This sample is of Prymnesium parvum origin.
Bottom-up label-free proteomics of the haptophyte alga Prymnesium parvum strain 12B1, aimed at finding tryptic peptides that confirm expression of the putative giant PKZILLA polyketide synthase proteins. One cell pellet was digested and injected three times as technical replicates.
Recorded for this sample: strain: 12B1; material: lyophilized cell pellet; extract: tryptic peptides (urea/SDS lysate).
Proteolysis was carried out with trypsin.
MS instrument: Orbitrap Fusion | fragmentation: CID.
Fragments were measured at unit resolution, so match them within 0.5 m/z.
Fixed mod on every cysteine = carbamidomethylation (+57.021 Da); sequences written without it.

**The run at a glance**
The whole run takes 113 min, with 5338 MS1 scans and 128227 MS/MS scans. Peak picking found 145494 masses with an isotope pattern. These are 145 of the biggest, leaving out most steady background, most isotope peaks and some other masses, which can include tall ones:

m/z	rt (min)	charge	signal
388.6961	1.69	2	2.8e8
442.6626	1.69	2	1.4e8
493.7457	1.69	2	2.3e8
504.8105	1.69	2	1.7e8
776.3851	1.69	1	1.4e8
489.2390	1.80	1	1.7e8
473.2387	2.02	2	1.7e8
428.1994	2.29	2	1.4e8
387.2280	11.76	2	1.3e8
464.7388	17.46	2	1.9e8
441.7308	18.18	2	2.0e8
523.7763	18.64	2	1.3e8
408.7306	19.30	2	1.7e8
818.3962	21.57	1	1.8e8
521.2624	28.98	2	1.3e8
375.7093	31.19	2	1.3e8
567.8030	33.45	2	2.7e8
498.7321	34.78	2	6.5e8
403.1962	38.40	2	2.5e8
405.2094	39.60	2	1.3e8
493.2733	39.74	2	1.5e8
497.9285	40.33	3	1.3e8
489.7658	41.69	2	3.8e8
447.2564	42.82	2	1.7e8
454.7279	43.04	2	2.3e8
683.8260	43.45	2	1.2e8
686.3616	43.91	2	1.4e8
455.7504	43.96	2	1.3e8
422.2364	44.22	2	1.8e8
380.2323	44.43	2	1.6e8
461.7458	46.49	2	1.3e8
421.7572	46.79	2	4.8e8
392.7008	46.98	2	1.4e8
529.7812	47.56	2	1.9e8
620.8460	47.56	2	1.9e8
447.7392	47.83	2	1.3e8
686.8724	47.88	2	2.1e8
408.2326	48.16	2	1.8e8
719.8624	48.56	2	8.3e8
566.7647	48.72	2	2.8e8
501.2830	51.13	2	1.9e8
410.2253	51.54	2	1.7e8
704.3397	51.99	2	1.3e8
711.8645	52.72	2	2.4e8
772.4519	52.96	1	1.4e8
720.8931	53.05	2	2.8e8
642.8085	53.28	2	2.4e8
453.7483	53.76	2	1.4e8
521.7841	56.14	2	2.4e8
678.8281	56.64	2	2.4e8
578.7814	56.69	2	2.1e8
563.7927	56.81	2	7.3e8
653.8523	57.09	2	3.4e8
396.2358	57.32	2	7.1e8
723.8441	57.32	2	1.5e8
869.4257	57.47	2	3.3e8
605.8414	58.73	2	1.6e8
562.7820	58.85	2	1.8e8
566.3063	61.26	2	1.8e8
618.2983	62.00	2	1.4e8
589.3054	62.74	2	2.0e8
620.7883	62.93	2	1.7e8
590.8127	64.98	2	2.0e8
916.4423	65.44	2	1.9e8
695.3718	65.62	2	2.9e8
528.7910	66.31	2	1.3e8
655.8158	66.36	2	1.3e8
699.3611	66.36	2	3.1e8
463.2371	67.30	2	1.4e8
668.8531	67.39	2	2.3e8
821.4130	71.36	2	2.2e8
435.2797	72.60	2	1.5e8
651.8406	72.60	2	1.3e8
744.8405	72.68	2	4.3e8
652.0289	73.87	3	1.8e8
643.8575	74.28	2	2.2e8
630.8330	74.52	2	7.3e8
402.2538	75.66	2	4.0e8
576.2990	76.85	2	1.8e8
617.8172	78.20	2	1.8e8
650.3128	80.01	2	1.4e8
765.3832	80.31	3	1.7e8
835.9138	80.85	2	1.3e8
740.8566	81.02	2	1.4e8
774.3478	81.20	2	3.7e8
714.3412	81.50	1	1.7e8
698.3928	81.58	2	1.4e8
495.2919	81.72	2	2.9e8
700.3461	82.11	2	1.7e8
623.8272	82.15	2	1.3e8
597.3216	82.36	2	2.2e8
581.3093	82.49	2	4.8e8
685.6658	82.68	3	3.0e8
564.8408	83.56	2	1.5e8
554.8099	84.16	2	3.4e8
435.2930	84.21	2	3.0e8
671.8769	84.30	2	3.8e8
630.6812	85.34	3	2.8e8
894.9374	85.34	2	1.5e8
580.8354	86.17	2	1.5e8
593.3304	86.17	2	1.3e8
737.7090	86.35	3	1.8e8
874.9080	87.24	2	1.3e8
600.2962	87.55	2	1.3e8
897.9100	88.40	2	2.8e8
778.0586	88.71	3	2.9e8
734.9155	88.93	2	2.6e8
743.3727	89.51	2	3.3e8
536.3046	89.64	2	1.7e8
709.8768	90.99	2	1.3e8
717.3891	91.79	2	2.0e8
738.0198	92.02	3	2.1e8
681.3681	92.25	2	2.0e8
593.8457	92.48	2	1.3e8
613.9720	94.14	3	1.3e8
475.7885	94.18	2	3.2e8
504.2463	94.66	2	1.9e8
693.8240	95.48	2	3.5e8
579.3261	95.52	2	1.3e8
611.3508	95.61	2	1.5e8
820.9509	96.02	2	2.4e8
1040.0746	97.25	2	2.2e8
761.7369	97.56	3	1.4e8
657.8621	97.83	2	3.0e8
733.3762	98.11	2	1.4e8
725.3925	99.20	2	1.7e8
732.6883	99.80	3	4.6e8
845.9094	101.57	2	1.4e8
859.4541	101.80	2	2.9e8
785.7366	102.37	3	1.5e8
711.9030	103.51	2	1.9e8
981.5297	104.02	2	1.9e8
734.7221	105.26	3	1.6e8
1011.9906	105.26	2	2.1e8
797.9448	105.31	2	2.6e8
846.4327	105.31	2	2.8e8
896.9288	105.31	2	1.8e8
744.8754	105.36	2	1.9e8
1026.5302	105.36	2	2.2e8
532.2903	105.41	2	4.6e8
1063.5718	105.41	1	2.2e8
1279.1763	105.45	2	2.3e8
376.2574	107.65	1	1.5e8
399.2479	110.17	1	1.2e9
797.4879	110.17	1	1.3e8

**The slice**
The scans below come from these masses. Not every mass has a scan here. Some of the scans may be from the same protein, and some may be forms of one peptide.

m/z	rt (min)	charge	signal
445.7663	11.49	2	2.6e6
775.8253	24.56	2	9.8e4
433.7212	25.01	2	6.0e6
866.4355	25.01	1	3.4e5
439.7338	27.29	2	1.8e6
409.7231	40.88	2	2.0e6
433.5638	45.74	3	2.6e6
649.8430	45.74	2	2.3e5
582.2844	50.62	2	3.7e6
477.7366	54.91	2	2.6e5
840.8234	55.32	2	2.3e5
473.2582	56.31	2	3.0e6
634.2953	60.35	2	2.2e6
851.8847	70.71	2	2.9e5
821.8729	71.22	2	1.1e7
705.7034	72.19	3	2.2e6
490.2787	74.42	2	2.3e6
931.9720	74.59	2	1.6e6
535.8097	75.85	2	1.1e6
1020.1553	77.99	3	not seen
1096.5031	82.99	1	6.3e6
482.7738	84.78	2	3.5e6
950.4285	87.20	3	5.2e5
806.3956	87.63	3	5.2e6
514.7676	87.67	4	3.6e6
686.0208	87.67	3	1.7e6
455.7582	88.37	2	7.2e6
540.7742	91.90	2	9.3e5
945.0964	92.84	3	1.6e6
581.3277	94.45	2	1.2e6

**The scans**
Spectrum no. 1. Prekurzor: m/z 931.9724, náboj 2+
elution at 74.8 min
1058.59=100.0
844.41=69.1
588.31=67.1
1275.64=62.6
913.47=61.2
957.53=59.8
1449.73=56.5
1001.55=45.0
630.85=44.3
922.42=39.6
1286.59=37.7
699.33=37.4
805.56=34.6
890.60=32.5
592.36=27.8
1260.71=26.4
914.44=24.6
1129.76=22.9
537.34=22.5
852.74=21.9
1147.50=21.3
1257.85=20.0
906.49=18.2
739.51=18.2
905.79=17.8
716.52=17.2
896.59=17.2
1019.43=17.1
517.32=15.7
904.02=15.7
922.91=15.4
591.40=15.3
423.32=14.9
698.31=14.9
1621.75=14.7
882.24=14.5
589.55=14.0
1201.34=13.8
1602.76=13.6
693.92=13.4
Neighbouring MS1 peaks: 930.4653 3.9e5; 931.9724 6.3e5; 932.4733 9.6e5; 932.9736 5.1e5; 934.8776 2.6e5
Annotated peaks:
- 588.31: y5
- 844.41: y7 +QQ
- 957.53: y8 +I
- 1058.59: y9 +T
- 1286.59: y11 +DI
- 1449.73: y12 +Y
- 1621.75: y14 +TA
- 805.56: b7
- 906.49: b8 +T
- 1019.43: b9 +I
- 1147.50: b10 +Q
- 1275.64: b11 +Q
- 1602.76: b14 +PTE
- 698.31: y6-18
- 699.33: y6-17
- 1001.55: b9-18
- 716.52: y12-18^2+ or y6
- 922.91: precursor-18^2+
Candidate sequences:
1. LQTAYDITIQQPTENK, 99%
From: Coatomer subunit beta' (AB1Y20_023666, A0AB34JF09)

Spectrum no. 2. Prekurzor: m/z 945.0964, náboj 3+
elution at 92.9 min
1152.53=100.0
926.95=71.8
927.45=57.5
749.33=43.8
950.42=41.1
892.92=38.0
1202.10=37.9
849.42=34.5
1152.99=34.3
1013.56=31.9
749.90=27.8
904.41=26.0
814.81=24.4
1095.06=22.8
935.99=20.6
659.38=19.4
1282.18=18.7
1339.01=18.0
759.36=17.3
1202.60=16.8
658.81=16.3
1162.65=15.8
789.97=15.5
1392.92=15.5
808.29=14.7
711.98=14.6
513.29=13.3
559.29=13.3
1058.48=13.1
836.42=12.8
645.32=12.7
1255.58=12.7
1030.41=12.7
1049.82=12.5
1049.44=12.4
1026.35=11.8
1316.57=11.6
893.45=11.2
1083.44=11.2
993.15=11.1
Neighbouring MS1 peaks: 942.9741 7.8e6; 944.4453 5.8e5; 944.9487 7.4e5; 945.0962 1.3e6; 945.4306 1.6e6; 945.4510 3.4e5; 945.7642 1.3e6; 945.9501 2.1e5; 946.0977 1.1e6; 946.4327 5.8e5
Annotated peaks:
- 849.42: y8
- 950.42: y9 +T
- 1049.44: y10 +V
- 1162.65: y11 +L
- 711.98: y13^2+ +PY
- 789.97: y14^2+ +R
- 904.41: y17^2+ +GGD
- 1013.56: y19^2+ +FA
- 1095.06: y20^2+ +Y
- 1152.53: y21^2+ +D
- 1202.10: y22^2+ +V
- 1282.18: y23^2+ +C
- 1339.01: y24^2+ +N
- 645.32: b6
- 808.29: b7 +Y
- 1026.35: b9 +FA
- 1083.44: b10 +G
- 1255.58: b12 +GD
- 836.42: b15^2+ +RPY
- 892.92: b16^2+ +L
- 993.15: b18^2+ +VT
- 513.29: b5-17
- 927.45: a8
Candidate sequences:
1. GVNCVDYFAGGDRPYLVTGADDNMVK, 99%
From: Coatomer subunit beta' (AB1Y20_023666, A0AB34JF09)

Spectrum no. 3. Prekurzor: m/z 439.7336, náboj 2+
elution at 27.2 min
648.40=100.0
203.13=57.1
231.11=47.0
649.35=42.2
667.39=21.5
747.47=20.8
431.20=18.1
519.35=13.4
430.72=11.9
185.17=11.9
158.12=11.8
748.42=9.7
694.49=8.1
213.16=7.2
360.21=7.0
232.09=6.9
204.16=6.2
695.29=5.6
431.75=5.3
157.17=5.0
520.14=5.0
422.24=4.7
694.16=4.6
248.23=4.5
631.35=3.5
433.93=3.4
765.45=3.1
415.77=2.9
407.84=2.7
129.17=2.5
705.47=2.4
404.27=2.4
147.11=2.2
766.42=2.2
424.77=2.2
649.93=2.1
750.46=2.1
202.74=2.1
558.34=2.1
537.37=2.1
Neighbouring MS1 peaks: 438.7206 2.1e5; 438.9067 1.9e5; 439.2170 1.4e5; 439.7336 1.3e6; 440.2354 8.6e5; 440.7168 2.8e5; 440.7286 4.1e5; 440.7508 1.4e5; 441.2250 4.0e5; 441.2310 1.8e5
Annotated peaks:
- 147.11: y1 +K
- 248.23: y2 +T
- 519.35: y5 +SAI
- 648.40: y6 +E
- 747.47: y7 +V
- 231.11: b2 +MV
- 360.21: b3 +E
- 129.17: y1-18
- 213.16: b2-18
- 203.13: a2
- 430.72: precursor-18^2+
- 649.35: y6 M+1
- 748.42: y7 M+1
Candidate sequences:
1. MVESAITK, 99%
From: 26S proteasome regulatory subunit RPN2 C-terminal domain-containing protein (AB1Y20_019480, A0AB34JV60)

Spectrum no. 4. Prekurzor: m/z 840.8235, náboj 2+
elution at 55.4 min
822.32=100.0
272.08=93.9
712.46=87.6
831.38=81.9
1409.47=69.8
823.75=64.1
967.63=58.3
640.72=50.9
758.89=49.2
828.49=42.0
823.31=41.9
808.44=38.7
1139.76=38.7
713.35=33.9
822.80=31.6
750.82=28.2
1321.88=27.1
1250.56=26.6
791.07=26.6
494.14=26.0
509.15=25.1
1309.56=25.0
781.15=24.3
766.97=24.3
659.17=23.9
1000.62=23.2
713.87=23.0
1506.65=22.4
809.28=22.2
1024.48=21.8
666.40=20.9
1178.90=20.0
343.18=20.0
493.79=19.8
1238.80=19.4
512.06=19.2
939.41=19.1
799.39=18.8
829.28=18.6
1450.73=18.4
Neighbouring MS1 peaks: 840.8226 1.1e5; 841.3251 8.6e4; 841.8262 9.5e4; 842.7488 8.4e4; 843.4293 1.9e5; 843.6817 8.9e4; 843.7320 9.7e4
Annotated peaks:
- 272.08: y2 +PR
- 1309.56: y11
- 1409.47: b12
- 1506.65: b13 +P
- 831.38: precursor-18^2+
Candidate sequences:
1. IEEGDEDFDEDDPR, 60%
From: peptidylprolyl isomerase (AB1Y20_001246, A0AB34KAJ0), if the peptide is right

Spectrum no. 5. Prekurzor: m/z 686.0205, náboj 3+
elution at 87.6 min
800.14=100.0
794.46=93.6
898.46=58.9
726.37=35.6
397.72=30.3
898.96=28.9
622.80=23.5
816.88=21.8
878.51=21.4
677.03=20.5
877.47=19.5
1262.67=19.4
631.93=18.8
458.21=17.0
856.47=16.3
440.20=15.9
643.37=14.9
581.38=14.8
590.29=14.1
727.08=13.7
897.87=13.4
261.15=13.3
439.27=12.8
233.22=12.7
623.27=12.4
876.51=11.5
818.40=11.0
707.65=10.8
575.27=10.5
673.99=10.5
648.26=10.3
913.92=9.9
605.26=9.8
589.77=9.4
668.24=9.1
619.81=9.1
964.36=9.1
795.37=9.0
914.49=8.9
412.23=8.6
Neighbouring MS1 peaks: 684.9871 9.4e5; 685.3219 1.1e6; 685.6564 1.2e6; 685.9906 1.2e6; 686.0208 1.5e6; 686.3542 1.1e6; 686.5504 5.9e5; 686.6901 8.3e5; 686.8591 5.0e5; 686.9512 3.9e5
Annotated peaks:
- 794.46: y7
- 397.72: y7^2+
- 619.81: y11^2+
- 726.37: y13^2+ +GR
- 800.14: y14^2+ +F
- 856.47: y15^2+ +I
- 913.92: y16^2+ +D
- 964.36: y17^2+ +T
- 643.37: y17^3+
- 605.26: b6
- 818.40: b8 +GR
- 575.27: b11^2+ +PFS
- 1262.67: b12 +L
- 631.93: b12^2+
- 581.38: y5-17
- 440.20: b5-18
- 622.80: b12-18^2+
- 458.21: b5 or b9^2+
- 795.37: y7 M+1
Candidate sequences:
1. GATDIFGRPFSLPVNAEHK, 90%
From: Nitrate/nitrite transporter (AB1Y20_018069, A0AB34JQH5)

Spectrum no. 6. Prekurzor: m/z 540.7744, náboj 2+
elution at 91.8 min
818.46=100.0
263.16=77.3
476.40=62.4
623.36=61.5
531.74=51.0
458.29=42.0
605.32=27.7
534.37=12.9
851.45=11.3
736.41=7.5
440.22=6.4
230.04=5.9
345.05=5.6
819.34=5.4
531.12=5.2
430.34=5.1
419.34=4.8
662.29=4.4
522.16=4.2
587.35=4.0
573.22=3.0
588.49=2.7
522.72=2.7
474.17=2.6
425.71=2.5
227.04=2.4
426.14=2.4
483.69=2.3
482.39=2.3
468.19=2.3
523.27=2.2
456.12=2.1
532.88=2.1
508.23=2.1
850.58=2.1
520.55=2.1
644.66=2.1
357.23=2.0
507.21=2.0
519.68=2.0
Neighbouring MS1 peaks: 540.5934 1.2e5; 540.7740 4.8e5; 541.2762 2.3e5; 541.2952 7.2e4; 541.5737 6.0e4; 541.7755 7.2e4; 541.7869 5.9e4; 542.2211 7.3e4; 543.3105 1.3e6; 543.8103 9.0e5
Annotated peaks:
- 263.16: y2 +PF
- 419.34: y3 +R
- 476.40: y4 +G
- 623.36: y5 +F
- 736.41: y6 +I
- 851.45: y7 +D
- 230.04: b3 +GAT
- 345.05: b4 +D
- 605.32: b6 +IF
- 662.29: b7 +G
- 818.46: b8 +R
- 440.22: b5-18
- 587.35: b6-18
- 458.29: b5 or y4-18
- 531.74: precursor-18^2+
- 819.34: b8 M+1
Candidate sequences:
1. GATDIFGRPF, 99%
From: Nitrate/nitrite transporter (AB1Y20_018069, A0AB34JQH5)

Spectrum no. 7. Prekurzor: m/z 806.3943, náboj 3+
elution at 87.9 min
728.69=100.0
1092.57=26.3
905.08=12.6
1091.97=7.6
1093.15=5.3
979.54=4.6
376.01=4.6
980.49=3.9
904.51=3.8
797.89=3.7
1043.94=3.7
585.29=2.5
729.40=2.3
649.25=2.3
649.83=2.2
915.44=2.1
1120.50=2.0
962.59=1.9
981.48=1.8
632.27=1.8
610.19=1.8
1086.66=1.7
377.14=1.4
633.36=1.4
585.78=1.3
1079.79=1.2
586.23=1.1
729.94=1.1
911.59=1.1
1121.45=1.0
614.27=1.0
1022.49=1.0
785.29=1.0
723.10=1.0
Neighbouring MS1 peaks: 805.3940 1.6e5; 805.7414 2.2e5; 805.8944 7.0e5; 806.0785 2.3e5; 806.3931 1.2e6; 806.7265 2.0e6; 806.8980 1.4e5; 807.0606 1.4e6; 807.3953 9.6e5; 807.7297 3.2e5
Annotated peaks:
- 585.29: y12^2+
- 649.25: y13^2+ +K
- 1043.94: y19^2+
- 1091.97: y20^2+ +P
- 728.69: y20^3+
Candidate sequences:
1. SFPYDPQWVKPPANSAGADELK, 90%
From: Nitrate/nitrite transporter (AB1Y20_018069, A0AB34JQH5)

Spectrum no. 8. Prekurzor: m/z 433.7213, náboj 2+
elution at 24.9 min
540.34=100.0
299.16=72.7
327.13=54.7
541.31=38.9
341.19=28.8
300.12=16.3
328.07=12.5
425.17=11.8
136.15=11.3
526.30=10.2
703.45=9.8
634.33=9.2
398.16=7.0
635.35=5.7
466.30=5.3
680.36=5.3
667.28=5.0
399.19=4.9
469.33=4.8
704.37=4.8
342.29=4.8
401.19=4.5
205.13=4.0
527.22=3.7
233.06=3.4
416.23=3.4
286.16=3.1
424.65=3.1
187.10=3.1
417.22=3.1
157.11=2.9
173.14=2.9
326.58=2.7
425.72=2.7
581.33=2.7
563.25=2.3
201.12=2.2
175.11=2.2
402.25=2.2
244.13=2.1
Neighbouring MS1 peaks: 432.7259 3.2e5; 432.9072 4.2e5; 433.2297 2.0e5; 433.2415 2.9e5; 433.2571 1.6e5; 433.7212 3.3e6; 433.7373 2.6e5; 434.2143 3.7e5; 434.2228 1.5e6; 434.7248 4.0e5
Annotated peaks:
- 244.13: y2 +PK
- 341.19: y3 +P
- 469.33: y4 +Q
- 540.34: y5 +A
- 703.45: y6 +Y
- 327.13: b2 +YY
- 398.16: b3 +A
- 526.30: b4 +Q
- 299.16: a2
- 527.22: b4 M+1
- 541.31: y5 M+1
- 704.37: y6 M+1
Candidate sequences:
1. YYAQPPK, 99%
From: Nitrate/nitrite transporter (AB1Y20_018069, A0AB34JQH5)

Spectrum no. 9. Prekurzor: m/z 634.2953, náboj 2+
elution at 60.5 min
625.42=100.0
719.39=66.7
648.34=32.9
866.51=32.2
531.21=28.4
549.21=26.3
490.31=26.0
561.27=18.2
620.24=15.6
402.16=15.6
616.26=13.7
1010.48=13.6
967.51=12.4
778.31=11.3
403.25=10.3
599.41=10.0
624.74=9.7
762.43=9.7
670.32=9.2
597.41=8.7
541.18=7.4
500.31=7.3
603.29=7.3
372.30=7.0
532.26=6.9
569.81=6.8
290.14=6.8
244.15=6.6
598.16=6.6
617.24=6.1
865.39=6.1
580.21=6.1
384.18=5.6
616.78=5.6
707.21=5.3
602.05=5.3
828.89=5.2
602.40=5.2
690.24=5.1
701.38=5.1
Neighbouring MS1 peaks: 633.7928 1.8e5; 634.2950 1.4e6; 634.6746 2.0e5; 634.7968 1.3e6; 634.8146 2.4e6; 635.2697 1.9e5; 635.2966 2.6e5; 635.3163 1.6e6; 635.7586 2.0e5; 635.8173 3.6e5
Annotated peaks:
- 290.14: y2 +DR
- 403.25: y3 +L
- 490.31: y4 +S
- 561.27: y5 +A
- 648.34: y6 +S
- 719.39: y7 +A
- 866.51: y8 +F
- 967.51: y9 +T
- 541.18: y10^2+ +N
- 402.16: b4
- 549.21: b5 +F
- 620.24: b6 +A
- 707.21: b7 +S
- 778.31: b8 +A
- 865.39: b9 +S
- 701.38: y7-18
- 384.18: b4-18
- 531.21: b5-18
- 602.40: b6-18
- 603.29: b6-17
- 690.24: b7-17
- 625.42: precursor-18^2+
Candidate sequences:
1. DANTFASASLDR, 99%
From: Coatomer subunit beta' (AB1Y20_023666, A0AB34JF09)

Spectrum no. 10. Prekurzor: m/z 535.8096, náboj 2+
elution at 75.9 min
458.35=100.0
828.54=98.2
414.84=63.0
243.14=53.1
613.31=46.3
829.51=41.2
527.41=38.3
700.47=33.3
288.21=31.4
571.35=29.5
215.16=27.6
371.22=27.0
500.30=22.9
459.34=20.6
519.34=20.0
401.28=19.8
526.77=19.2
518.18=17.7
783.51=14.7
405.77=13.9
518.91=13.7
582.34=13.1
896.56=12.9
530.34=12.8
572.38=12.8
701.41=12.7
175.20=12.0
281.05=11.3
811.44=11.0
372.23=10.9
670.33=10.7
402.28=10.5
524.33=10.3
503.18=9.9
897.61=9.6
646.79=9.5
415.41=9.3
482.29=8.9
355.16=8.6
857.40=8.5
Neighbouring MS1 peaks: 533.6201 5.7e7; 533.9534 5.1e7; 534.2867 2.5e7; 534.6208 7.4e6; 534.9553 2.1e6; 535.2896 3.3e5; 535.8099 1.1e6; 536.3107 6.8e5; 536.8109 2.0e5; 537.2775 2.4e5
Annotated peaks:
- 175.20: y1 +R
- 288.21: y2 +L
- 401.28: y3 +L
- 458.35: y4 +G
- 571.35: y5 +L
- 700.47: y6 +E
- 828.54: y7 +Q
- 414.84: y7^2+
- 243.14: b2 +LE
- 371.22: b3 +Q
- 500.30: b4 +E
- 613.31: b5 +L
- 670.33: b6 +G
- 783.51: b7 +L
- 896.56: b8 +L
- 482.29: b4-18
- 215.16: a2
- 526.77: precursor-18^2+
- 459.34: y4 M+1
- 572.38: y5 M+1
- 701.41: y6 M+1
- 829.51: y7 M+1
Candidate sequences:
1. LEQELGLLR, 99%
From: CCR4-NOT transcription complex subunit 11 (AB1Y20_019460, A0AB34JSM8)

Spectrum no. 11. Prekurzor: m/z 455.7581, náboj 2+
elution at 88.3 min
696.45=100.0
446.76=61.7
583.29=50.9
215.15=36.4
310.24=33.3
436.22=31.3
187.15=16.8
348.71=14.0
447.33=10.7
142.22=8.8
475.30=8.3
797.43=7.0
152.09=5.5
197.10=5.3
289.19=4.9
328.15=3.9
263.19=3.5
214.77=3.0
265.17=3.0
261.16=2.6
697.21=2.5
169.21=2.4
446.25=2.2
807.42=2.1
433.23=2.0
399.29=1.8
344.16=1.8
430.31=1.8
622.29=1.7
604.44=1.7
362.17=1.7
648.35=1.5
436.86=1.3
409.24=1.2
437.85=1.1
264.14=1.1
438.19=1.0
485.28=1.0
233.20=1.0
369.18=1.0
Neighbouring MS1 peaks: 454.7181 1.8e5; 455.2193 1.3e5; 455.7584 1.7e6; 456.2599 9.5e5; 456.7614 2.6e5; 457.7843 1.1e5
Annotated peaks:
- 289.19: y2 +NR
- 436.22: y3 +F
- 583.29: y4 +F
- 696.45: y5 +L
- 348.71: y5^2+
- 797.43: y6 +T
- 215.15: b2 +LT
- 328.15: b3 +L
- 475.30: b4 +F
- 197.10: b2-18
- 310.24: b3-18
- 187.15: a2
- 446.76: precursor-18^2+
Candidate sequences:
1. LTLFFNR, 99%
From: Nitrate/nitrite transporter (AB1Y20_018069, A0AB34JQH5)

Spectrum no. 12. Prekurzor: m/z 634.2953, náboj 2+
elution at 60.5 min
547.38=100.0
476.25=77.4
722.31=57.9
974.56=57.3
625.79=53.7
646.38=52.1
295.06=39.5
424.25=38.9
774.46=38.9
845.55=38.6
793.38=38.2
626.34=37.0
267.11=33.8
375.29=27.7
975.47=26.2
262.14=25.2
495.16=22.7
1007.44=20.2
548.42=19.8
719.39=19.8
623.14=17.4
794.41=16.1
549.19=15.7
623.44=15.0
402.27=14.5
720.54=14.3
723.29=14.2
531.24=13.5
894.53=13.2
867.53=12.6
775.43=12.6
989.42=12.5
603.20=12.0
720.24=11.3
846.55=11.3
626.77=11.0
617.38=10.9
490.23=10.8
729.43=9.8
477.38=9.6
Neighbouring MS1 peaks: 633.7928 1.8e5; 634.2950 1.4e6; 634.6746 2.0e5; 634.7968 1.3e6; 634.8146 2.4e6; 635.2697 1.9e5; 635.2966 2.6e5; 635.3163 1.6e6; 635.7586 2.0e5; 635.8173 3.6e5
The same precursor as scan 9 and at about the same time. The peaks in common include that scan's b4, y4 and y7.
Annotated peaks:
- 490.23: y4
- 719.39: y7 +ASA
- 402.27: b4
- 531.24: b5-18
- 603.20: b6-17
- 720.24: y7 M+1
Candidate sequences:
1. DANTFASASLDR, 90%
From: Coatomer subunit beta' (AB1Y20_023666, A0AB34JF09)

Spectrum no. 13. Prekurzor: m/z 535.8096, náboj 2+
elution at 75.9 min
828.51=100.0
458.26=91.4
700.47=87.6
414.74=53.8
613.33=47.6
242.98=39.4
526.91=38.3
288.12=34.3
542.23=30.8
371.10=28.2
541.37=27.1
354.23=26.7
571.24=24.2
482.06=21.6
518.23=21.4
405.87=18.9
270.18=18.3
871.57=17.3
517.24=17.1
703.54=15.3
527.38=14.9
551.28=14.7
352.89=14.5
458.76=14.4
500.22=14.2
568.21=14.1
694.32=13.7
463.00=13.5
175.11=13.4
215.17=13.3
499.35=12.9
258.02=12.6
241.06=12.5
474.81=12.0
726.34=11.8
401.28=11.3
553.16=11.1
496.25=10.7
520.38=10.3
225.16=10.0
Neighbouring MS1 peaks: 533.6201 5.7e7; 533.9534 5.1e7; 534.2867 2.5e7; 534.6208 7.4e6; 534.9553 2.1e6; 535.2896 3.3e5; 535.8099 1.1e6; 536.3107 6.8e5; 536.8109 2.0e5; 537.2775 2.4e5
The same precursor as scan 10 and at about the same time. The peaks in common include scan 10's y1, y2, y3, y4, y5, y6, y7 and y7^2+.
Annotated peaks:
- 175.11: y1 +R
- 288.12: y2 +L
- 401.28: y3 +L
- 458.26: y4 +G
- 571.24: y5 +L
- 700.47: y6 +E
- 828.51: y7 +Q
- 414.74: y7^2+
- 242.98: b2 +LE
- 371.10: b3 +Q
- 500.22: b4 +E
- 613.33: b5 +L
- 270.18: y2-18
- 225.16: b2-18
- 354.23: b3-17
- 482.06: b4-18
- 215.17: a2
- 526.91: precursor-18^2+
Candidate sequences:
1. LEQELGLLR, 99%
From: CCR4-NOT transcription complex subunit 11 (AB1Y20_019460, A0AB34JSM8)

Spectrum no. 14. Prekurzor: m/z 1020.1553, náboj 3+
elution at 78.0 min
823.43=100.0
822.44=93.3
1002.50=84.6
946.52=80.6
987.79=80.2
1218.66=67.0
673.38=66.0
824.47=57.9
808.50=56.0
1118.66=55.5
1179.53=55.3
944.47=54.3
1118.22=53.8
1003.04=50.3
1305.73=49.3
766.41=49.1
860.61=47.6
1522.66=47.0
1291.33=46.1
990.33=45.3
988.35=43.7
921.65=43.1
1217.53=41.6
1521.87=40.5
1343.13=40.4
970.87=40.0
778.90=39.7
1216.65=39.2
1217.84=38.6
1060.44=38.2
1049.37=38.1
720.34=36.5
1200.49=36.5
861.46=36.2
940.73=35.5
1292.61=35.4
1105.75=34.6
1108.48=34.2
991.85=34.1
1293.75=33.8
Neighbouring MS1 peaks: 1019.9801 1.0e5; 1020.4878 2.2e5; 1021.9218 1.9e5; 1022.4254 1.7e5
Annotated peaks:
- 673.38: y6
- 944.47: y9 +ATV
- 1118.66: y11 +SS
- 1217.53: y24^2+
- 970.87: b20^2+
- 1343.13: b28^2+
Candidate sequences:
1. AEISGAPAPVGKDEGM(+15.99)EVDASSATVGQLAER, 60%
From: 26S proteasome regulatory subunit RPN2 C-terminal domain-containing protein (AB1Y20_019480, A0AB34JV60), if the peptide is right

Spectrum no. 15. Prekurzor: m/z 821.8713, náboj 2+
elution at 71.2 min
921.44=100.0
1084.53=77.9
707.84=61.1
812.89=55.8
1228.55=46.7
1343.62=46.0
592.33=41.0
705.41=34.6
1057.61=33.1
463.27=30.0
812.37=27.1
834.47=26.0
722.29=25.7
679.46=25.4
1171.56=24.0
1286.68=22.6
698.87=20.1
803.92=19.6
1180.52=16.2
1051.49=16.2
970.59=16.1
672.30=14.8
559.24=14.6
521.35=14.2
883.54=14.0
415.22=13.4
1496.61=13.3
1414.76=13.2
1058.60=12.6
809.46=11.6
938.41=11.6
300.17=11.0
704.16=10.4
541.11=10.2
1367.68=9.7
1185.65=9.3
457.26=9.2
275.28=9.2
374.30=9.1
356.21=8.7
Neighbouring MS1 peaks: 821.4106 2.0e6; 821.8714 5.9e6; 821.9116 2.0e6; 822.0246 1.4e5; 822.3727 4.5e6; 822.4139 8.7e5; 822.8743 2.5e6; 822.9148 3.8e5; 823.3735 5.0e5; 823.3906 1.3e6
Annotated peaks:
- 275.28: y3 +GAK
- 463.27: y5 +TS
- 592.33: y6 +E
- 705.41: y7 +L
- 834.47: y8 +E
- 921.44: y9 +S
- 1084.53: y10 +Y
- 1171.56: y11 +S
- 1228.55: y12 +G
- 1343.62: y13 +D
- 672.30: y13^2+
- 1414.76: y14 +A
- 707.84: y14^2+
- 300.17: b3 +DLA
- 415.22: b4 +D
- 559.24: b6 +GS
- 722.29: b7 +Y
- 809.46: b8 +S
- 938.41: b9 +E
- 1051.49: b10 +L
- 1180.52: b11 +E
- 1496.61: b15
- 698.87: y14-18^2+
- 541.11: b6-18
- 812.89: precursor-18^2+
Candidate sequences:
1. DLADGSYSELETSGAK, 99%
From: Nitrate/nitrite transporter (AB1Y20_018069, A0AB34JQH5)

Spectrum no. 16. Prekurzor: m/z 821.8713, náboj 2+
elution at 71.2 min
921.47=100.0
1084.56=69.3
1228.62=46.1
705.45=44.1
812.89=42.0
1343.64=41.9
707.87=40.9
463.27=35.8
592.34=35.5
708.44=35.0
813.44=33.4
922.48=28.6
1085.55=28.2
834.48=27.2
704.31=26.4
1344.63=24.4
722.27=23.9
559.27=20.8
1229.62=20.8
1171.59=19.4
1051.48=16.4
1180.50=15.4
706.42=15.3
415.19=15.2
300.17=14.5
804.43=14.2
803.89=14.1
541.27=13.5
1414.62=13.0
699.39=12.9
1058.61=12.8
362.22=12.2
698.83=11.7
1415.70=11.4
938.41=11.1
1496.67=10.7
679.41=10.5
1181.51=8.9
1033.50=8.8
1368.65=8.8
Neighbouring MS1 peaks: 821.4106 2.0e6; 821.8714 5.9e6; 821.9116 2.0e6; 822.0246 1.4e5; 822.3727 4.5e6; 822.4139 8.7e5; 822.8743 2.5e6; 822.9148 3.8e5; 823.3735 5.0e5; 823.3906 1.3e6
The same precursor as scan 15 and at about the same time. The peaks in common include that scan's y8, y9, y10, y11, y12, y13, y14 and y14^2+.
Annotated peaks:
- 362.22: y4
- 463.27: y5 +T
- 592.34: y6 +E
- 705.45: y7 +L
- 834.48: y8 +E
- 921.47: y9 +S
- 1084.56: y10 +Y
- 1171.59: y11 +S
- 1228.62: y12 +G
- 1343.64: y13 +D
- 1414.62: y14 +A
- 707.87: y14^2+
- 300.17: b3 +DLA
- 415.19: b4 +D
- 559.27: b6 +GS
- 722.27: b7 +Y
- 938.41: b9 +SE
- 1051.48: b10 +L
- 1180.50: b11 +E
- 1368.65: b13 +TS
- 1496.67: b15 +GA
- 698.83: y14-18^2+
- 541.27: b6-18
- 704.31: b7-18
- 1033.50: b10-18
- 812.89: precursor-18^2+
- 706.42: y7 M+1
- 922.48: y9 M+1
- 1085.55: y10 M+1
- 1181.51: b11 M+1
- 1229.62: y12 M+1
- 1344.63: y13 M+1
- 1415.70: y14 M+1
Candidate sequences:
1. DLADGSYSELETSGAK, 99%
From: Nitrate/nitrite transporter (AB1Y20_018069, A0AB34JQH5)

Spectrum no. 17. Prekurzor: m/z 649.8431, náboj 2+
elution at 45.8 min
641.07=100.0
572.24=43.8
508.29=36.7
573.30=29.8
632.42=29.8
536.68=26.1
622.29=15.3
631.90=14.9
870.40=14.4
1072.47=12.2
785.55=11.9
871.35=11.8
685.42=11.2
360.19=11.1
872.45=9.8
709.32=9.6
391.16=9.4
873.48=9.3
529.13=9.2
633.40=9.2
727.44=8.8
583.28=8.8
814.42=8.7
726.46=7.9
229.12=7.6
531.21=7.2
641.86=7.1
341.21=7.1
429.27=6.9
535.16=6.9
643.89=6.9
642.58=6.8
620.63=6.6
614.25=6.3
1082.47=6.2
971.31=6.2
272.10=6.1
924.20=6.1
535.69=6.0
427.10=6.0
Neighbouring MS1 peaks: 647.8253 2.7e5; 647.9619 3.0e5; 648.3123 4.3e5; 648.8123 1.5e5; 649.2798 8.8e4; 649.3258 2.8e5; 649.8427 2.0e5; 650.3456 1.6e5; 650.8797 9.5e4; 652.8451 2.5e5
Annotated peaks:
- 508.29: y4
- 622.29: y5 +N
- 785.55: y6 +Y
- 872.45: y7 +S
- 1072.47: y9 +AE
- 536.68: y9^2+
- 427.10: b4
- 870.40: b8-18
- 641.07: precursor-18^2+
Candidate sequences:
1. LLAESYNPHVR, 99%
From: 26S proteasome regulatory subunit RPN2 C-terminal domain-containing protein (AB1Y20_019480, A0AB34JV60)

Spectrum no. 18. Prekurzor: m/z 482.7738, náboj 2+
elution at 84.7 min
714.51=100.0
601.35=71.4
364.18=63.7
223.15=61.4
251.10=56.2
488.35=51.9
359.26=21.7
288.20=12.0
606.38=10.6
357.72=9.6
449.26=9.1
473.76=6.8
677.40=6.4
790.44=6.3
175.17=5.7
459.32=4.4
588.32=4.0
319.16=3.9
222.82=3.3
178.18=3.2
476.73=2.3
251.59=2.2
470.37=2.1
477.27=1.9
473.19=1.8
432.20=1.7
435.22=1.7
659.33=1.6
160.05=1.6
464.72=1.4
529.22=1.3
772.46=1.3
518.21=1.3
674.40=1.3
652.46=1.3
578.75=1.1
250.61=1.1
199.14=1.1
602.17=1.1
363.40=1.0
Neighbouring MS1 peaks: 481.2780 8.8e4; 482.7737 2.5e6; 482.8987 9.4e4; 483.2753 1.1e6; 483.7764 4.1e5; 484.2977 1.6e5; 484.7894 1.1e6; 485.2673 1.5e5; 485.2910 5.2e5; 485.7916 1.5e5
Annotated peaks:
- 175.17: y1 +R
- 288.20: y2 +L
- 359.26: y3 +A
- 488.35: y4 +E
- 601.35: y5 +L
- 714.51: y6 +L
- 357.72: y6^2+
- 251.10: b2 +SY
- 364.18: b3 +L
- 477.27: b4 +L
- 606.38: b5 +E
- 677.40: b6 +A
- 790.44: b7 +L
- 470.37: y4-18
- 459.32: b4-18
- 588.32: b5-18
- 223.15: a2
- 449.26: a4
- 473.76: precursor-18^2+
- 602.17: y5 M+1
Candidate sequences:
1. SYLLEALR, 99%
From: 26S proteasome regulatory subunit RPN2 C-terminal domain-containing protein (AB1Y20_019480, A0AB34JV60)

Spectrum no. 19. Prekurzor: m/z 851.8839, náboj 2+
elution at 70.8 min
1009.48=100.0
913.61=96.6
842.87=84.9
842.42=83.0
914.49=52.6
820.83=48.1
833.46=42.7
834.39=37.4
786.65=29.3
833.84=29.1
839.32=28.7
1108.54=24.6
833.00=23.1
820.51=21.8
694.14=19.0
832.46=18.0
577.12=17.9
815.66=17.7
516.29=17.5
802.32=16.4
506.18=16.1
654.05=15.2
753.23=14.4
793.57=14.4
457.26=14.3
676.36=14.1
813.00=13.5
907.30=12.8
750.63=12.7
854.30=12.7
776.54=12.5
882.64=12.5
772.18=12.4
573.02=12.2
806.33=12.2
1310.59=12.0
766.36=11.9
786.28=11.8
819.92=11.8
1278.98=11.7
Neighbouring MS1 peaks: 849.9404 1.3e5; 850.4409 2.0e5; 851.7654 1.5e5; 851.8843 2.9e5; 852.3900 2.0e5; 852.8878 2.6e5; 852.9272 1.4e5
Annotated peaks:
- 766.36: y7
- 1009.48: y10 +GVS
- 1108.54: y11 +V
- 1310.59: y13 +MA
- 694.14: b7
- 506.18: b5-18
- 577.12: b6-18
- 676.36: b7-18
- 832.46: b9-18
- 842.87: precursor-18^2+
Candidate sequences:
1. YGATMAVGVSCAGTAMR, 90%
From: 26S proteasome regulatory subunit RPN2 C-terminal domain-containing protein (AB1Y20_019480, A0AB34JV60)

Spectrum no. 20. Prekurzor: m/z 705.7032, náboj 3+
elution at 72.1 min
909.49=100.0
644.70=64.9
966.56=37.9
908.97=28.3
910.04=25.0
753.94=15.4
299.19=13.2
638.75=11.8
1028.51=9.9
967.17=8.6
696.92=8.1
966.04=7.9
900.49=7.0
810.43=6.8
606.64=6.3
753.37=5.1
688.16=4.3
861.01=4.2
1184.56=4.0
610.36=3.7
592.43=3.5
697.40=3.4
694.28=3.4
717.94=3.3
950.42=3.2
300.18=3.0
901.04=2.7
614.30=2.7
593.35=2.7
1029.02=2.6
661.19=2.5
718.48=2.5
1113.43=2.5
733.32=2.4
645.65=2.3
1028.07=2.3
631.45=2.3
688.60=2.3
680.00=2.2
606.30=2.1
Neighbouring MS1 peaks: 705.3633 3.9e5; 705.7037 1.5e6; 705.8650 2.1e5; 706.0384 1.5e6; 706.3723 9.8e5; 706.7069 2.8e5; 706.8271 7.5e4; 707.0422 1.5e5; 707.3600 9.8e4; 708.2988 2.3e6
Annotated peaks:
- 717.94: y12^2+
- 753.37: y13^2+ +A
- 908.97: y16^2+ +PTL
- 966.04: y17^2+ +N
- 644.70: y17^3+
- 299.19: b3 +ALN
- 610.36: b6 +PTL
- 680.00: b12^2+
- 592.43: b6-18
- 1184.56: b11-18
- 638.75: y17-18^3+ or y17-17^3+
Candidate sequences:
1. ALNPTLADDYQRPSVVVEK, 90%

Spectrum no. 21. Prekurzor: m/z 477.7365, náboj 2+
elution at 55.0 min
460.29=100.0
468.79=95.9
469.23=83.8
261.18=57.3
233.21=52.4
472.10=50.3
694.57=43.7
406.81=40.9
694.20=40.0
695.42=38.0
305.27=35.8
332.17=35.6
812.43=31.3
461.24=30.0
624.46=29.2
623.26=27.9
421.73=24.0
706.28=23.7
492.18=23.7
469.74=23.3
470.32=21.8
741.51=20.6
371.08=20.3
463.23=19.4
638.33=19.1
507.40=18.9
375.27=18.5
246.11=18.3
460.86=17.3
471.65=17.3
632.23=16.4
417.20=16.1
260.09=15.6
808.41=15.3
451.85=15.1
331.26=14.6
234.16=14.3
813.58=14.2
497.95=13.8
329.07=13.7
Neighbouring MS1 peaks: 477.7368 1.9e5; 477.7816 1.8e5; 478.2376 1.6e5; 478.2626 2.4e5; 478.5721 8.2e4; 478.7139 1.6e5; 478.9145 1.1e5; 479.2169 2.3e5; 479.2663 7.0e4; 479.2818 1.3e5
Annotated peaks:
- 492.18: y4
- 623.26: y5 +M
- 694.20: y6 +A
- 261.18: b2 +LF
- 332.17: b3 +A
- 463.23: b4 +M
- 233.21: a2
- 468.79: precursor-18^2+
Candidate sequences:
1. LFAMTESR, 90%
From: Uncharacterized protein (AB1Y20_015079, A0AB34JWT2)

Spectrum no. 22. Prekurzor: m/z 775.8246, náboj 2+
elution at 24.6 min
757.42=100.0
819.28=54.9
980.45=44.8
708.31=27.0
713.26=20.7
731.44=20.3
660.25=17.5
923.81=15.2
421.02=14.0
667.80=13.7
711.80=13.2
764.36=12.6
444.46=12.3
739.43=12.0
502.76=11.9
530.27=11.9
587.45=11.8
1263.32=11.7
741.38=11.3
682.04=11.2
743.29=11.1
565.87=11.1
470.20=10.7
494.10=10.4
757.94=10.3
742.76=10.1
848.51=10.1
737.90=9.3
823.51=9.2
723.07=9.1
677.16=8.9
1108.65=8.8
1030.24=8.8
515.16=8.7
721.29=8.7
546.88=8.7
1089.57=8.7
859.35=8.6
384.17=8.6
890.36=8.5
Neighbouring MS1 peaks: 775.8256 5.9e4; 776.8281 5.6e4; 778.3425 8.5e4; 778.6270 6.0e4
Annotated peaks:
- 980.45: y9
- 1108.65: y10 +Q
- 859.35: b10
- 1089.57: b12 +TE
Candidate sequences:
1. GGAGEAQGCATEEASR, 90%
From: GRIP domain-containing protein (AB1Y20_006120, A0AB34J3P2)

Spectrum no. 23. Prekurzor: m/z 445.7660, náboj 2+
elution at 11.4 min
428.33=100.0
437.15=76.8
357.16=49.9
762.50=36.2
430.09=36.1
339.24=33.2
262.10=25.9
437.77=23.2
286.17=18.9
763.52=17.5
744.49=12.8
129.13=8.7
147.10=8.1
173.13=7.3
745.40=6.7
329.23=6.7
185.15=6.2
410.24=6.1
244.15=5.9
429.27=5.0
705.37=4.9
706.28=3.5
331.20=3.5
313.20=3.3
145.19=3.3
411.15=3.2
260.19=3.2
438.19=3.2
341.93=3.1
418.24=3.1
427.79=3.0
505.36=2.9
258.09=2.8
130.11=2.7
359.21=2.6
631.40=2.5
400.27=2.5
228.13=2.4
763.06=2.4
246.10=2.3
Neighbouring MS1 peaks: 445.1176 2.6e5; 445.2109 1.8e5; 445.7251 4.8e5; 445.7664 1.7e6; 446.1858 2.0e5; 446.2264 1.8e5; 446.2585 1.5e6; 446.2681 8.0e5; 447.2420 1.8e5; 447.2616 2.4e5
Annotated peaks:
- 147.10: y1 +K
- 260.19: y2 +I
- 331.20: y3 +A
- 418.24: y4 +S
- 505.36: y5 +S
- 705.37: y7 +SI
- 762.50: y8 +G
- 631.40: b7
- 744.49: b8 +I
- 129.13: y1-18
- 313.20: y3-18
- 400.27: y4-18
- 437.15: precursor-18^2+
Candidate sequences:
1. KGSISSAIK, 99%
From: 26S proteasome regulatory subunit RPN2 C-terminal domain-containing protein (AB1Y20_019480, A0AB34JV60)

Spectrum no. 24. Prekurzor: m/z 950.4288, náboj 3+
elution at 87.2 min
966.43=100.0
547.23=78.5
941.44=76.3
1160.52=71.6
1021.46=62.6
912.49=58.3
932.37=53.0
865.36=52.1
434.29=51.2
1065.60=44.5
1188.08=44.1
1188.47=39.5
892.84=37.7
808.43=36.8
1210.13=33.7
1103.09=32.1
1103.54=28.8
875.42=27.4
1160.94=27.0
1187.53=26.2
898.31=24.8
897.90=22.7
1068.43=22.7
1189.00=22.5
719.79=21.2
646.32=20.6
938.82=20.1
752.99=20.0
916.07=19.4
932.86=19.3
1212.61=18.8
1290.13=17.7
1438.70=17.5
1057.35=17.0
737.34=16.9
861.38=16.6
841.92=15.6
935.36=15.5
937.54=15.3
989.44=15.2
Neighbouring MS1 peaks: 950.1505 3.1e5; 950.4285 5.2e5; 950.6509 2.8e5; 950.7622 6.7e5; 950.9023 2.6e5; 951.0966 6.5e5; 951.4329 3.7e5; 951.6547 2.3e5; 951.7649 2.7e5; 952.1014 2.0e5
Compared with scan 2, this peptide measures about 16.00 Da heavier. The peaks in common include that scan's b16^2+. Shifted by that mass, divided by the ion's charge: that scan's y8 to 865.36, y9 to 966.43, y10 to 1065.60, y13^2+ to 719.79, y17^2+ to 912.49.
Annotated peaks:
- 737.34: y6
- 865.36: y8 +GA
- 966.43: y9 +T
- 1065.60: y10 +V
- 1438.70: y13 +PYL
- 719.79: y13^2+
- 912.49: y17^2+
- 1103.09: y20^2+ +YFA
- 1160.52: y21^2+ +D
- 1210.13: y22^2+ +V
- 1290.13: y23^2+ +C
- 892.84: b16^2+
- 1057.35: b20^2+
- 937.54: b8-18
- 808.43: y7 or b7
- 1021.46: y19^2+ or b19^2+
Candidate sequences:
1. GVNCVDYFAGGDRPYLVTGADDNM(+15.99)VK, 90%
From: Coatomer subunit beta' (AB1Y20_023666, A0AB34JF09)

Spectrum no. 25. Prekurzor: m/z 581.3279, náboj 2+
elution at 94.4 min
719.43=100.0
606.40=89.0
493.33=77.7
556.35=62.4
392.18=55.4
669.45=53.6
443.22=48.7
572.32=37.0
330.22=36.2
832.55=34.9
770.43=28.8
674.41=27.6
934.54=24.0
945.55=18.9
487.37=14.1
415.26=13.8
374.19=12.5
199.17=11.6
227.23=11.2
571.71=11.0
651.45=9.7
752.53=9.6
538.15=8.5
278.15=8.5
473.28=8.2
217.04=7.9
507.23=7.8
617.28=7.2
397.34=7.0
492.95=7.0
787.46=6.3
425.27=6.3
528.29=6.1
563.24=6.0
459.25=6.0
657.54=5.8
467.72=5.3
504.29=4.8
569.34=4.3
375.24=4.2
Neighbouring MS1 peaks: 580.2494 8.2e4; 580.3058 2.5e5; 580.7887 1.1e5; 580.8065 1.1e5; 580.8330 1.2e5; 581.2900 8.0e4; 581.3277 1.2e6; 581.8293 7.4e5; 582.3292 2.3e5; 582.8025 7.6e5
Annotated peaks:
- 278.15: y2 +MK
- 392.18: y3 +N
- 493.33: y4 +T
- 606.40: y5 +L
- 719.43: y6 +L
- 832.55: y7 +L
- 945.55: y8 +L
- 473.28: y8^2+
- 217.04: b2 +TD
- 330.22: b3 +L
- 443.22: b4 +L
- 556.35: b5 +L
- 669.45: b6 +L
- 770.43: b7 +T
- 374.19: y3-18
- 199.17: b2-18
- 425.27: b4-18
- 651.45: b6-18
- 752.53: b7-18
- 415.26: a4
- 528.29: a5
- 572.32: precursor-18^2+
Candidate sequences:
1. TDLLLLTNMK, 99%
From: 26S proteasome regulatory subunit RPN2 C-terminal domain-containing protein (AB1Y20_019480, A0AB34JV60)

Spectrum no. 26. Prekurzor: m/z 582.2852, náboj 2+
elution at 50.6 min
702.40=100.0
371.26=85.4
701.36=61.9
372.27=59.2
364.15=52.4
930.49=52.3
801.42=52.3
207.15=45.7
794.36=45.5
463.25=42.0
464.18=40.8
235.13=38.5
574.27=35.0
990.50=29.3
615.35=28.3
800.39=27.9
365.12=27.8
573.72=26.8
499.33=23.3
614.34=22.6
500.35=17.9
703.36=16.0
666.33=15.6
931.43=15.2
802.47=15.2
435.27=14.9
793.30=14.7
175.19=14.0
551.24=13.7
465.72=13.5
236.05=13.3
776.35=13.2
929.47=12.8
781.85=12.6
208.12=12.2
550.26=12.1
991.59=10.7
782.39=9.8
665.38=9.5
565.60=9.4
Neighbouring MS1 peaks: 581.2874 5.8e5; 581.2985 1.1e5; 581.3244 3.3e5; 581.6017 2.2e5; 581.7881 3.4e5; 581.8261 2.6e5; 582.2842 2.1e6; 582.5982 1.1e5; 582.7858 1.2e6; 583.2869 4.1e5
Annotated peaks:
- 175.19: y1 +R
- 371.26: y3 +PV
- 499.33: y4 +Q
- 614.34: y5 +D
- 701.36: y6 +S
- 800.39: y7 +V
- 929.47: y8 +E
- 465.72: y8^2+
- 235.13: b2 +SF
- 364.15: b3 +E
- 463.25: b4 +V
- 550.26: b5 +S
- 665.38: b6 +D
- 793.30: b7 +Q
- 782.39: y7-18
- 776.35: b7-17
- 207.15: a2
- 435.27: a4
- 574.27: precursor-17^2+
Candidate sequences:
1. SFEVSDQPVR, 99%
From: Coatomer subunit beta' (AB1Y20_023666, A0AB34JF09)

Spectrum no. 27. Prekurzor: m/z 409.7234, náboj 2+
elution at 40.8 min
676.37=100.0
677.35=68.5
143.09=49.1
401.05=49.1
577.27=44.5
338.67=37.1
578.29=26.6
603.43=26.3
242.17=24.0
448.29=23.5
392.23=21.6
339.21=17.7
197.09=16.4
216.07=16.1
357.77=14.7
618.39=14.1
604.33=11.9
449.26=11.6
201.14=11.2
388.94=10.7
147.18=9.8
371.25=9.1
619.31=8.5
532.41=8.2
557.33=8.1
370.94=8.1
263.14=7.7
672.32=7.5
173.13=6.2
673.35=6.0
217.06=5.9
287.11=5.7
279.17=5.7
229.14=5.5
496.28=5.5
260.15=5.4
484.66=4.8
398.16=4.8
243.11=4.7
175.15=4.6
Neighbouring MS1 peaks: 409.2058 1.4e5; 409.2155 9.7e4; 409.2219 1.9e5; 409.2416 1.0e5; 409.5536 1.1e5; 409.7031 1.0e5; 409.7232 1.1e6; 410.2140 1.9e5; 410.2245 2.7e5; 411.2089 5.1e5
Annotated peaks:
- 147.18: y1 +K
- 260.15: y2 +L
- 448.29: y4 +GM
- 577.27: y5 +E
- 676.37: y6 +V
- 338.67: y6^2+
- 143.09: b2 +AA
- 242.17: b3 +V
- 371.25: b4 +E
- 672.32: b7 +GML
- 401.05: precursor-18^2+
Candidate sequences:
1. AAVEGMLK, 99%
From: 26S proteasome regulatory subunit RPN2 C-terminal domain-containing protein (AB1Y20_019480, A0AB34JV60)

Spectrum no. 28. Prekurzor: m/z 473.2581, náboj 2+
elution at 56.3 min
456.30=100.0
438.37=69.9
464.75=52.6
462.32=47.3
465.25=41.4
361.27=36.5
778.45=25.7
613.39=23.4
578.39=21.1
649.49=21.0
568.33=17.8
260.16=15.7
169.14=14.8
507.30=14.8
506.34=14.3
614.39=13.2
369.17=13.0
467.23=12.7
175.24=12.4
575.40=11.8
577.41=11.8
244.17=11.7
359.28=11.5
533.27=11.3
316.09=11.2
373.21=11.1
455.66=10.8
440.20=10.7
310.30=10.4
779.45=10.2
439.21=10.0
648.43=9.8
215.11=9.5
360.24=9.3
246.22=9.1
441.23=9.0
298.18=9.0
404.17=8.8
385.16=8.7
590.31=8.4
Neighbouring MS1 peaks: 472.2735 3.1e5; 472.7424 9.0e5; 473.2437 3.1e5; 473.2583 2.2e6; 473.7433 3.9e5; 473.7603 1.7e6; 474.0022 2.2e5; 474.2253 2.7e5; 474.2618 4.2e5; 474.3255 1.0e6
Annotated peaks:
- 175.24: y1 +R
- 246.22: y2 +A
- 359.28: y3 +L
- 506.34: y4 +F
- 577.41: y5 +A
- 648.43: y6 +A
- 169.14: b2 +AP
- 298.18: b3 +E
- 369.17: b4 +A
- 440.20: b5 +A
- 464.75: precursor-18^2+
Candidate sequences:
1. APEAAFLAR, 99%
From: Coatomer subunit beta' (AB1Y20_023666, A0AB34JF09)

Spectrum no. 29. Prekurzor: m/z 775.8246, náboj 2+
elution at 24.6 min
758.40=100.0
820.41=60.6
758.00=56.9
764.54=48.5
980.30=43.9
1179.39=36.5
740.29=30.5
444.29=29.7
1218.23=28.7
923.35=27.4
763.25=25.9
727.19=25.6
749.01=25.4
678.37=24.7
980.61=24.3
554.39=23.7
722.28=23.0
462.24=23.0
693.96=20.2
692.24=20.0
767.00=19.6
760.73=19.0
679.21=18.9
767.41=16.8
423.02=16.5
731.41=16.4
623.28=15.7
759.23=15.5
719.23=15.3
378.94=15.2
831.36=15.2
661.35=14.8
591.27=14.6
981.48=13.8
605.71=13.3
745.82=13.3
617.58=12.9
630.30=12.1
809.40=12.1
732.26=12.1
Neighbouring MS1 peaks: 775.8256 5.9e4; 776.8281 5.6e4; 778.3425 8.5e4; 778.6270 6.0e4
Annotated peaks:
- 591.27: y5
- 692.24: y6 +T
- 763.25: y7 +A
- 923.35: y8 +C
- 980.30: y9 +G
- 1179.39: y11 +AQ
- 462.24: y4 or y8^2+
- 767.00: precursor-18^2+
Candidate sequences:
1. GGAGEAQGCATEEASR, 99%
From: GRIP domain-containing protein (AB1Y20_006120, A0AB34J3P2)

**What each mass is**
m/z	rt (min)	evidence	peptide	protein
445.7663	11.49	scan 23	KGSISSAIK	26S proteasome regulatory subunit RPN2 C-terminal domain-containing protein (A0AB34JV60)
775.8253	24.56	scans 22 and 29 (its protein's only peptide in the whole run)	GGAGEAQGCATEEASR	GRIP domain-containing protein (A0AB34J3P2) (rests on one peptide)
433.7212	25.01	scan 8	YYAQPPK	Nitrate/nitrite transporter (A0AB34JQH5)
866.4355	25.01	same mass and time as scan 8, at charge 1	YYAQPPK	Nitrate/nitrite transporter (A0AB34JQH5)
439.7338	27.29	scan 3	MVESAITK	26S proteasome regulatory subunit RPN2 C-terminal domain-containing protein (A0AB34JV60)
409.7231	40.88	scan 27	AAVEGMLK	26S proteasome regulatory subunit RPN2 C-terminal domain-containing protein (A0AB34JV60)
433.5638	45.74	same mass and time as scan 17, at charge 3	LLAESYNPHVR	26S proteasome regulatory subunit RPN2 C-terminal domain-containing protein (A0AB34JV60)
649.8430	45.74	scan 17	LLAESYNPHVR	26S proteasome regulatory subunit RPN2 C-terminal domain-containing protein (A0AB34JV60)
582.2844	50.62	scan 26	SFEVSDQPVR	Coatomer subunit beta' (A0AB34JF09)
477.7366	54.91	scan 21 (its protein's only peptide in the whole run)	LFAMTESR	Uncharacterized protein (A0AB34JWT2) (rests on one peptide)
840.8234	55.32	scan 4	IEEGDEDFDEDDPR (uncertain)	peptidylprolyl isomerase (A0AB34KAJ0), if the peptide is right
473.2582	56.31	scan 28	APEAAFLAR	Coatomer subunit beta' (A0AB34JF09)
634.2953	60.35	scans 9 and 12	DANTFASASLDR	Coatomer subunit beta' (A0AB34JF09)
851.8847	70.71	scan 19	YGATMAVGVSCAGTAMR	26S proteasome regulatory subunit RPN2 C-terminal domain-containing protein (A0AB34JV60)
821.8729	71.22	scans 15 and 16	DLADGSYSELETSGAK	Nitrate/nitrite transporter (A0AB34JQH5)
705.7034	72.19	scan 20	ALNPTLADDYQRPSVVVEK	-
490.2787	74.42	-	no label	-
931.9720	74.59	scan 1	LQTAYDITIQQPTENK	Coatomer subunit beta' (A0AB34JF09)
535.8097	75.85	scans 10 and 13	LEQELGLLR	CCR4-NOT transcription complex subunit 11 (A0AB34JSM8)
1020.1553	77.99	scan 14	AEISGAPAPVGKDEGM(+15.99)EVDASSATVGQLAER (uncertain)	26S proteasome regulatory subunit RPN2 C-terminal domain-containing protein (A0AB34JV60), if the peptide is right
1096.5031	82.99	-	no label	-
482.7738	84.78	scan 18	SYLLEALR	26S proteasome regulatory subunit RPN2 C-terminal domain-containing protein (A0AB34JV60)
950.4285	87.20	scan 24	GVNCVDYFAGGDRPYLVTGADDNM(+15.99)VK	Coatomer subunit beta' (A0AB34JF09)
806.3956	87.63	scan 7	SFPYDPQWVKPPANSAGADELK	Nitrate/nitrite transporter (A0AB34JQH5)
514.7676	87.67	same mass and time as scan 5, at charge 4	GATDIFGRPFSLPVNAEHK	Nitrate/nitrite transporter (A0AB34JQH5)
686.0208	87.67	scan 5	GATDIFGRPFSLPVNAEHK	Nitrate/nitrite transporter (A0AB34JQH5)
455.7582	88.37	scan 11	LTLFFNR	Nitrate/nitrite transporter (A0AB34JQH5)
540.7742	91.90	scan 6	GATDIFGRPF	Nitrate/nitrite transporter (A0AB34JQH5)
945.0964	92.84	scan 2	GVNCVDYFAGGDRPYLVTGADDNMVK	Coatomer subunit beta' (A0AB34JF09)
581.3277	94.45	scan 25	TDLLLLTNMK	26S proteasome regulatory subunit RPN2 C-terminal domain-containing protein (A0AB34JV60)

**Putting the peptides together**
- Scans 1, 2, 9, 12, 24, 26 and 28: 5 peptides of Coatomer subunit beta' (AB1Y20_023666, A0AB34JF09). These scans cover residues 52-61, 154-165, 187-212, 654-669 and 751-759 of its 965 residues.
- Scans 3, 17, 18, 19, 23, 25 and 27: 7 peptides of 26S proteasome regulatory subunit RPN2 C-terminal domain-containing protein (AB1Y20_019480, A0AB34JV60). These scans cover residues 153-160, 364-373, 477-484, 658-685, 891-898 and 906-914 of its 1059 residues. Scan 14 may belong here too.
- Scans 5, 6, 7, 8, 11, 15 and 16: 6 peptides of Nitrate/nitrite transporter (AB1Y20_018069, A0AB34JQH5). These scans cover residues 30-48, 262-277, 322-335 and 577-598 of its 616 residues.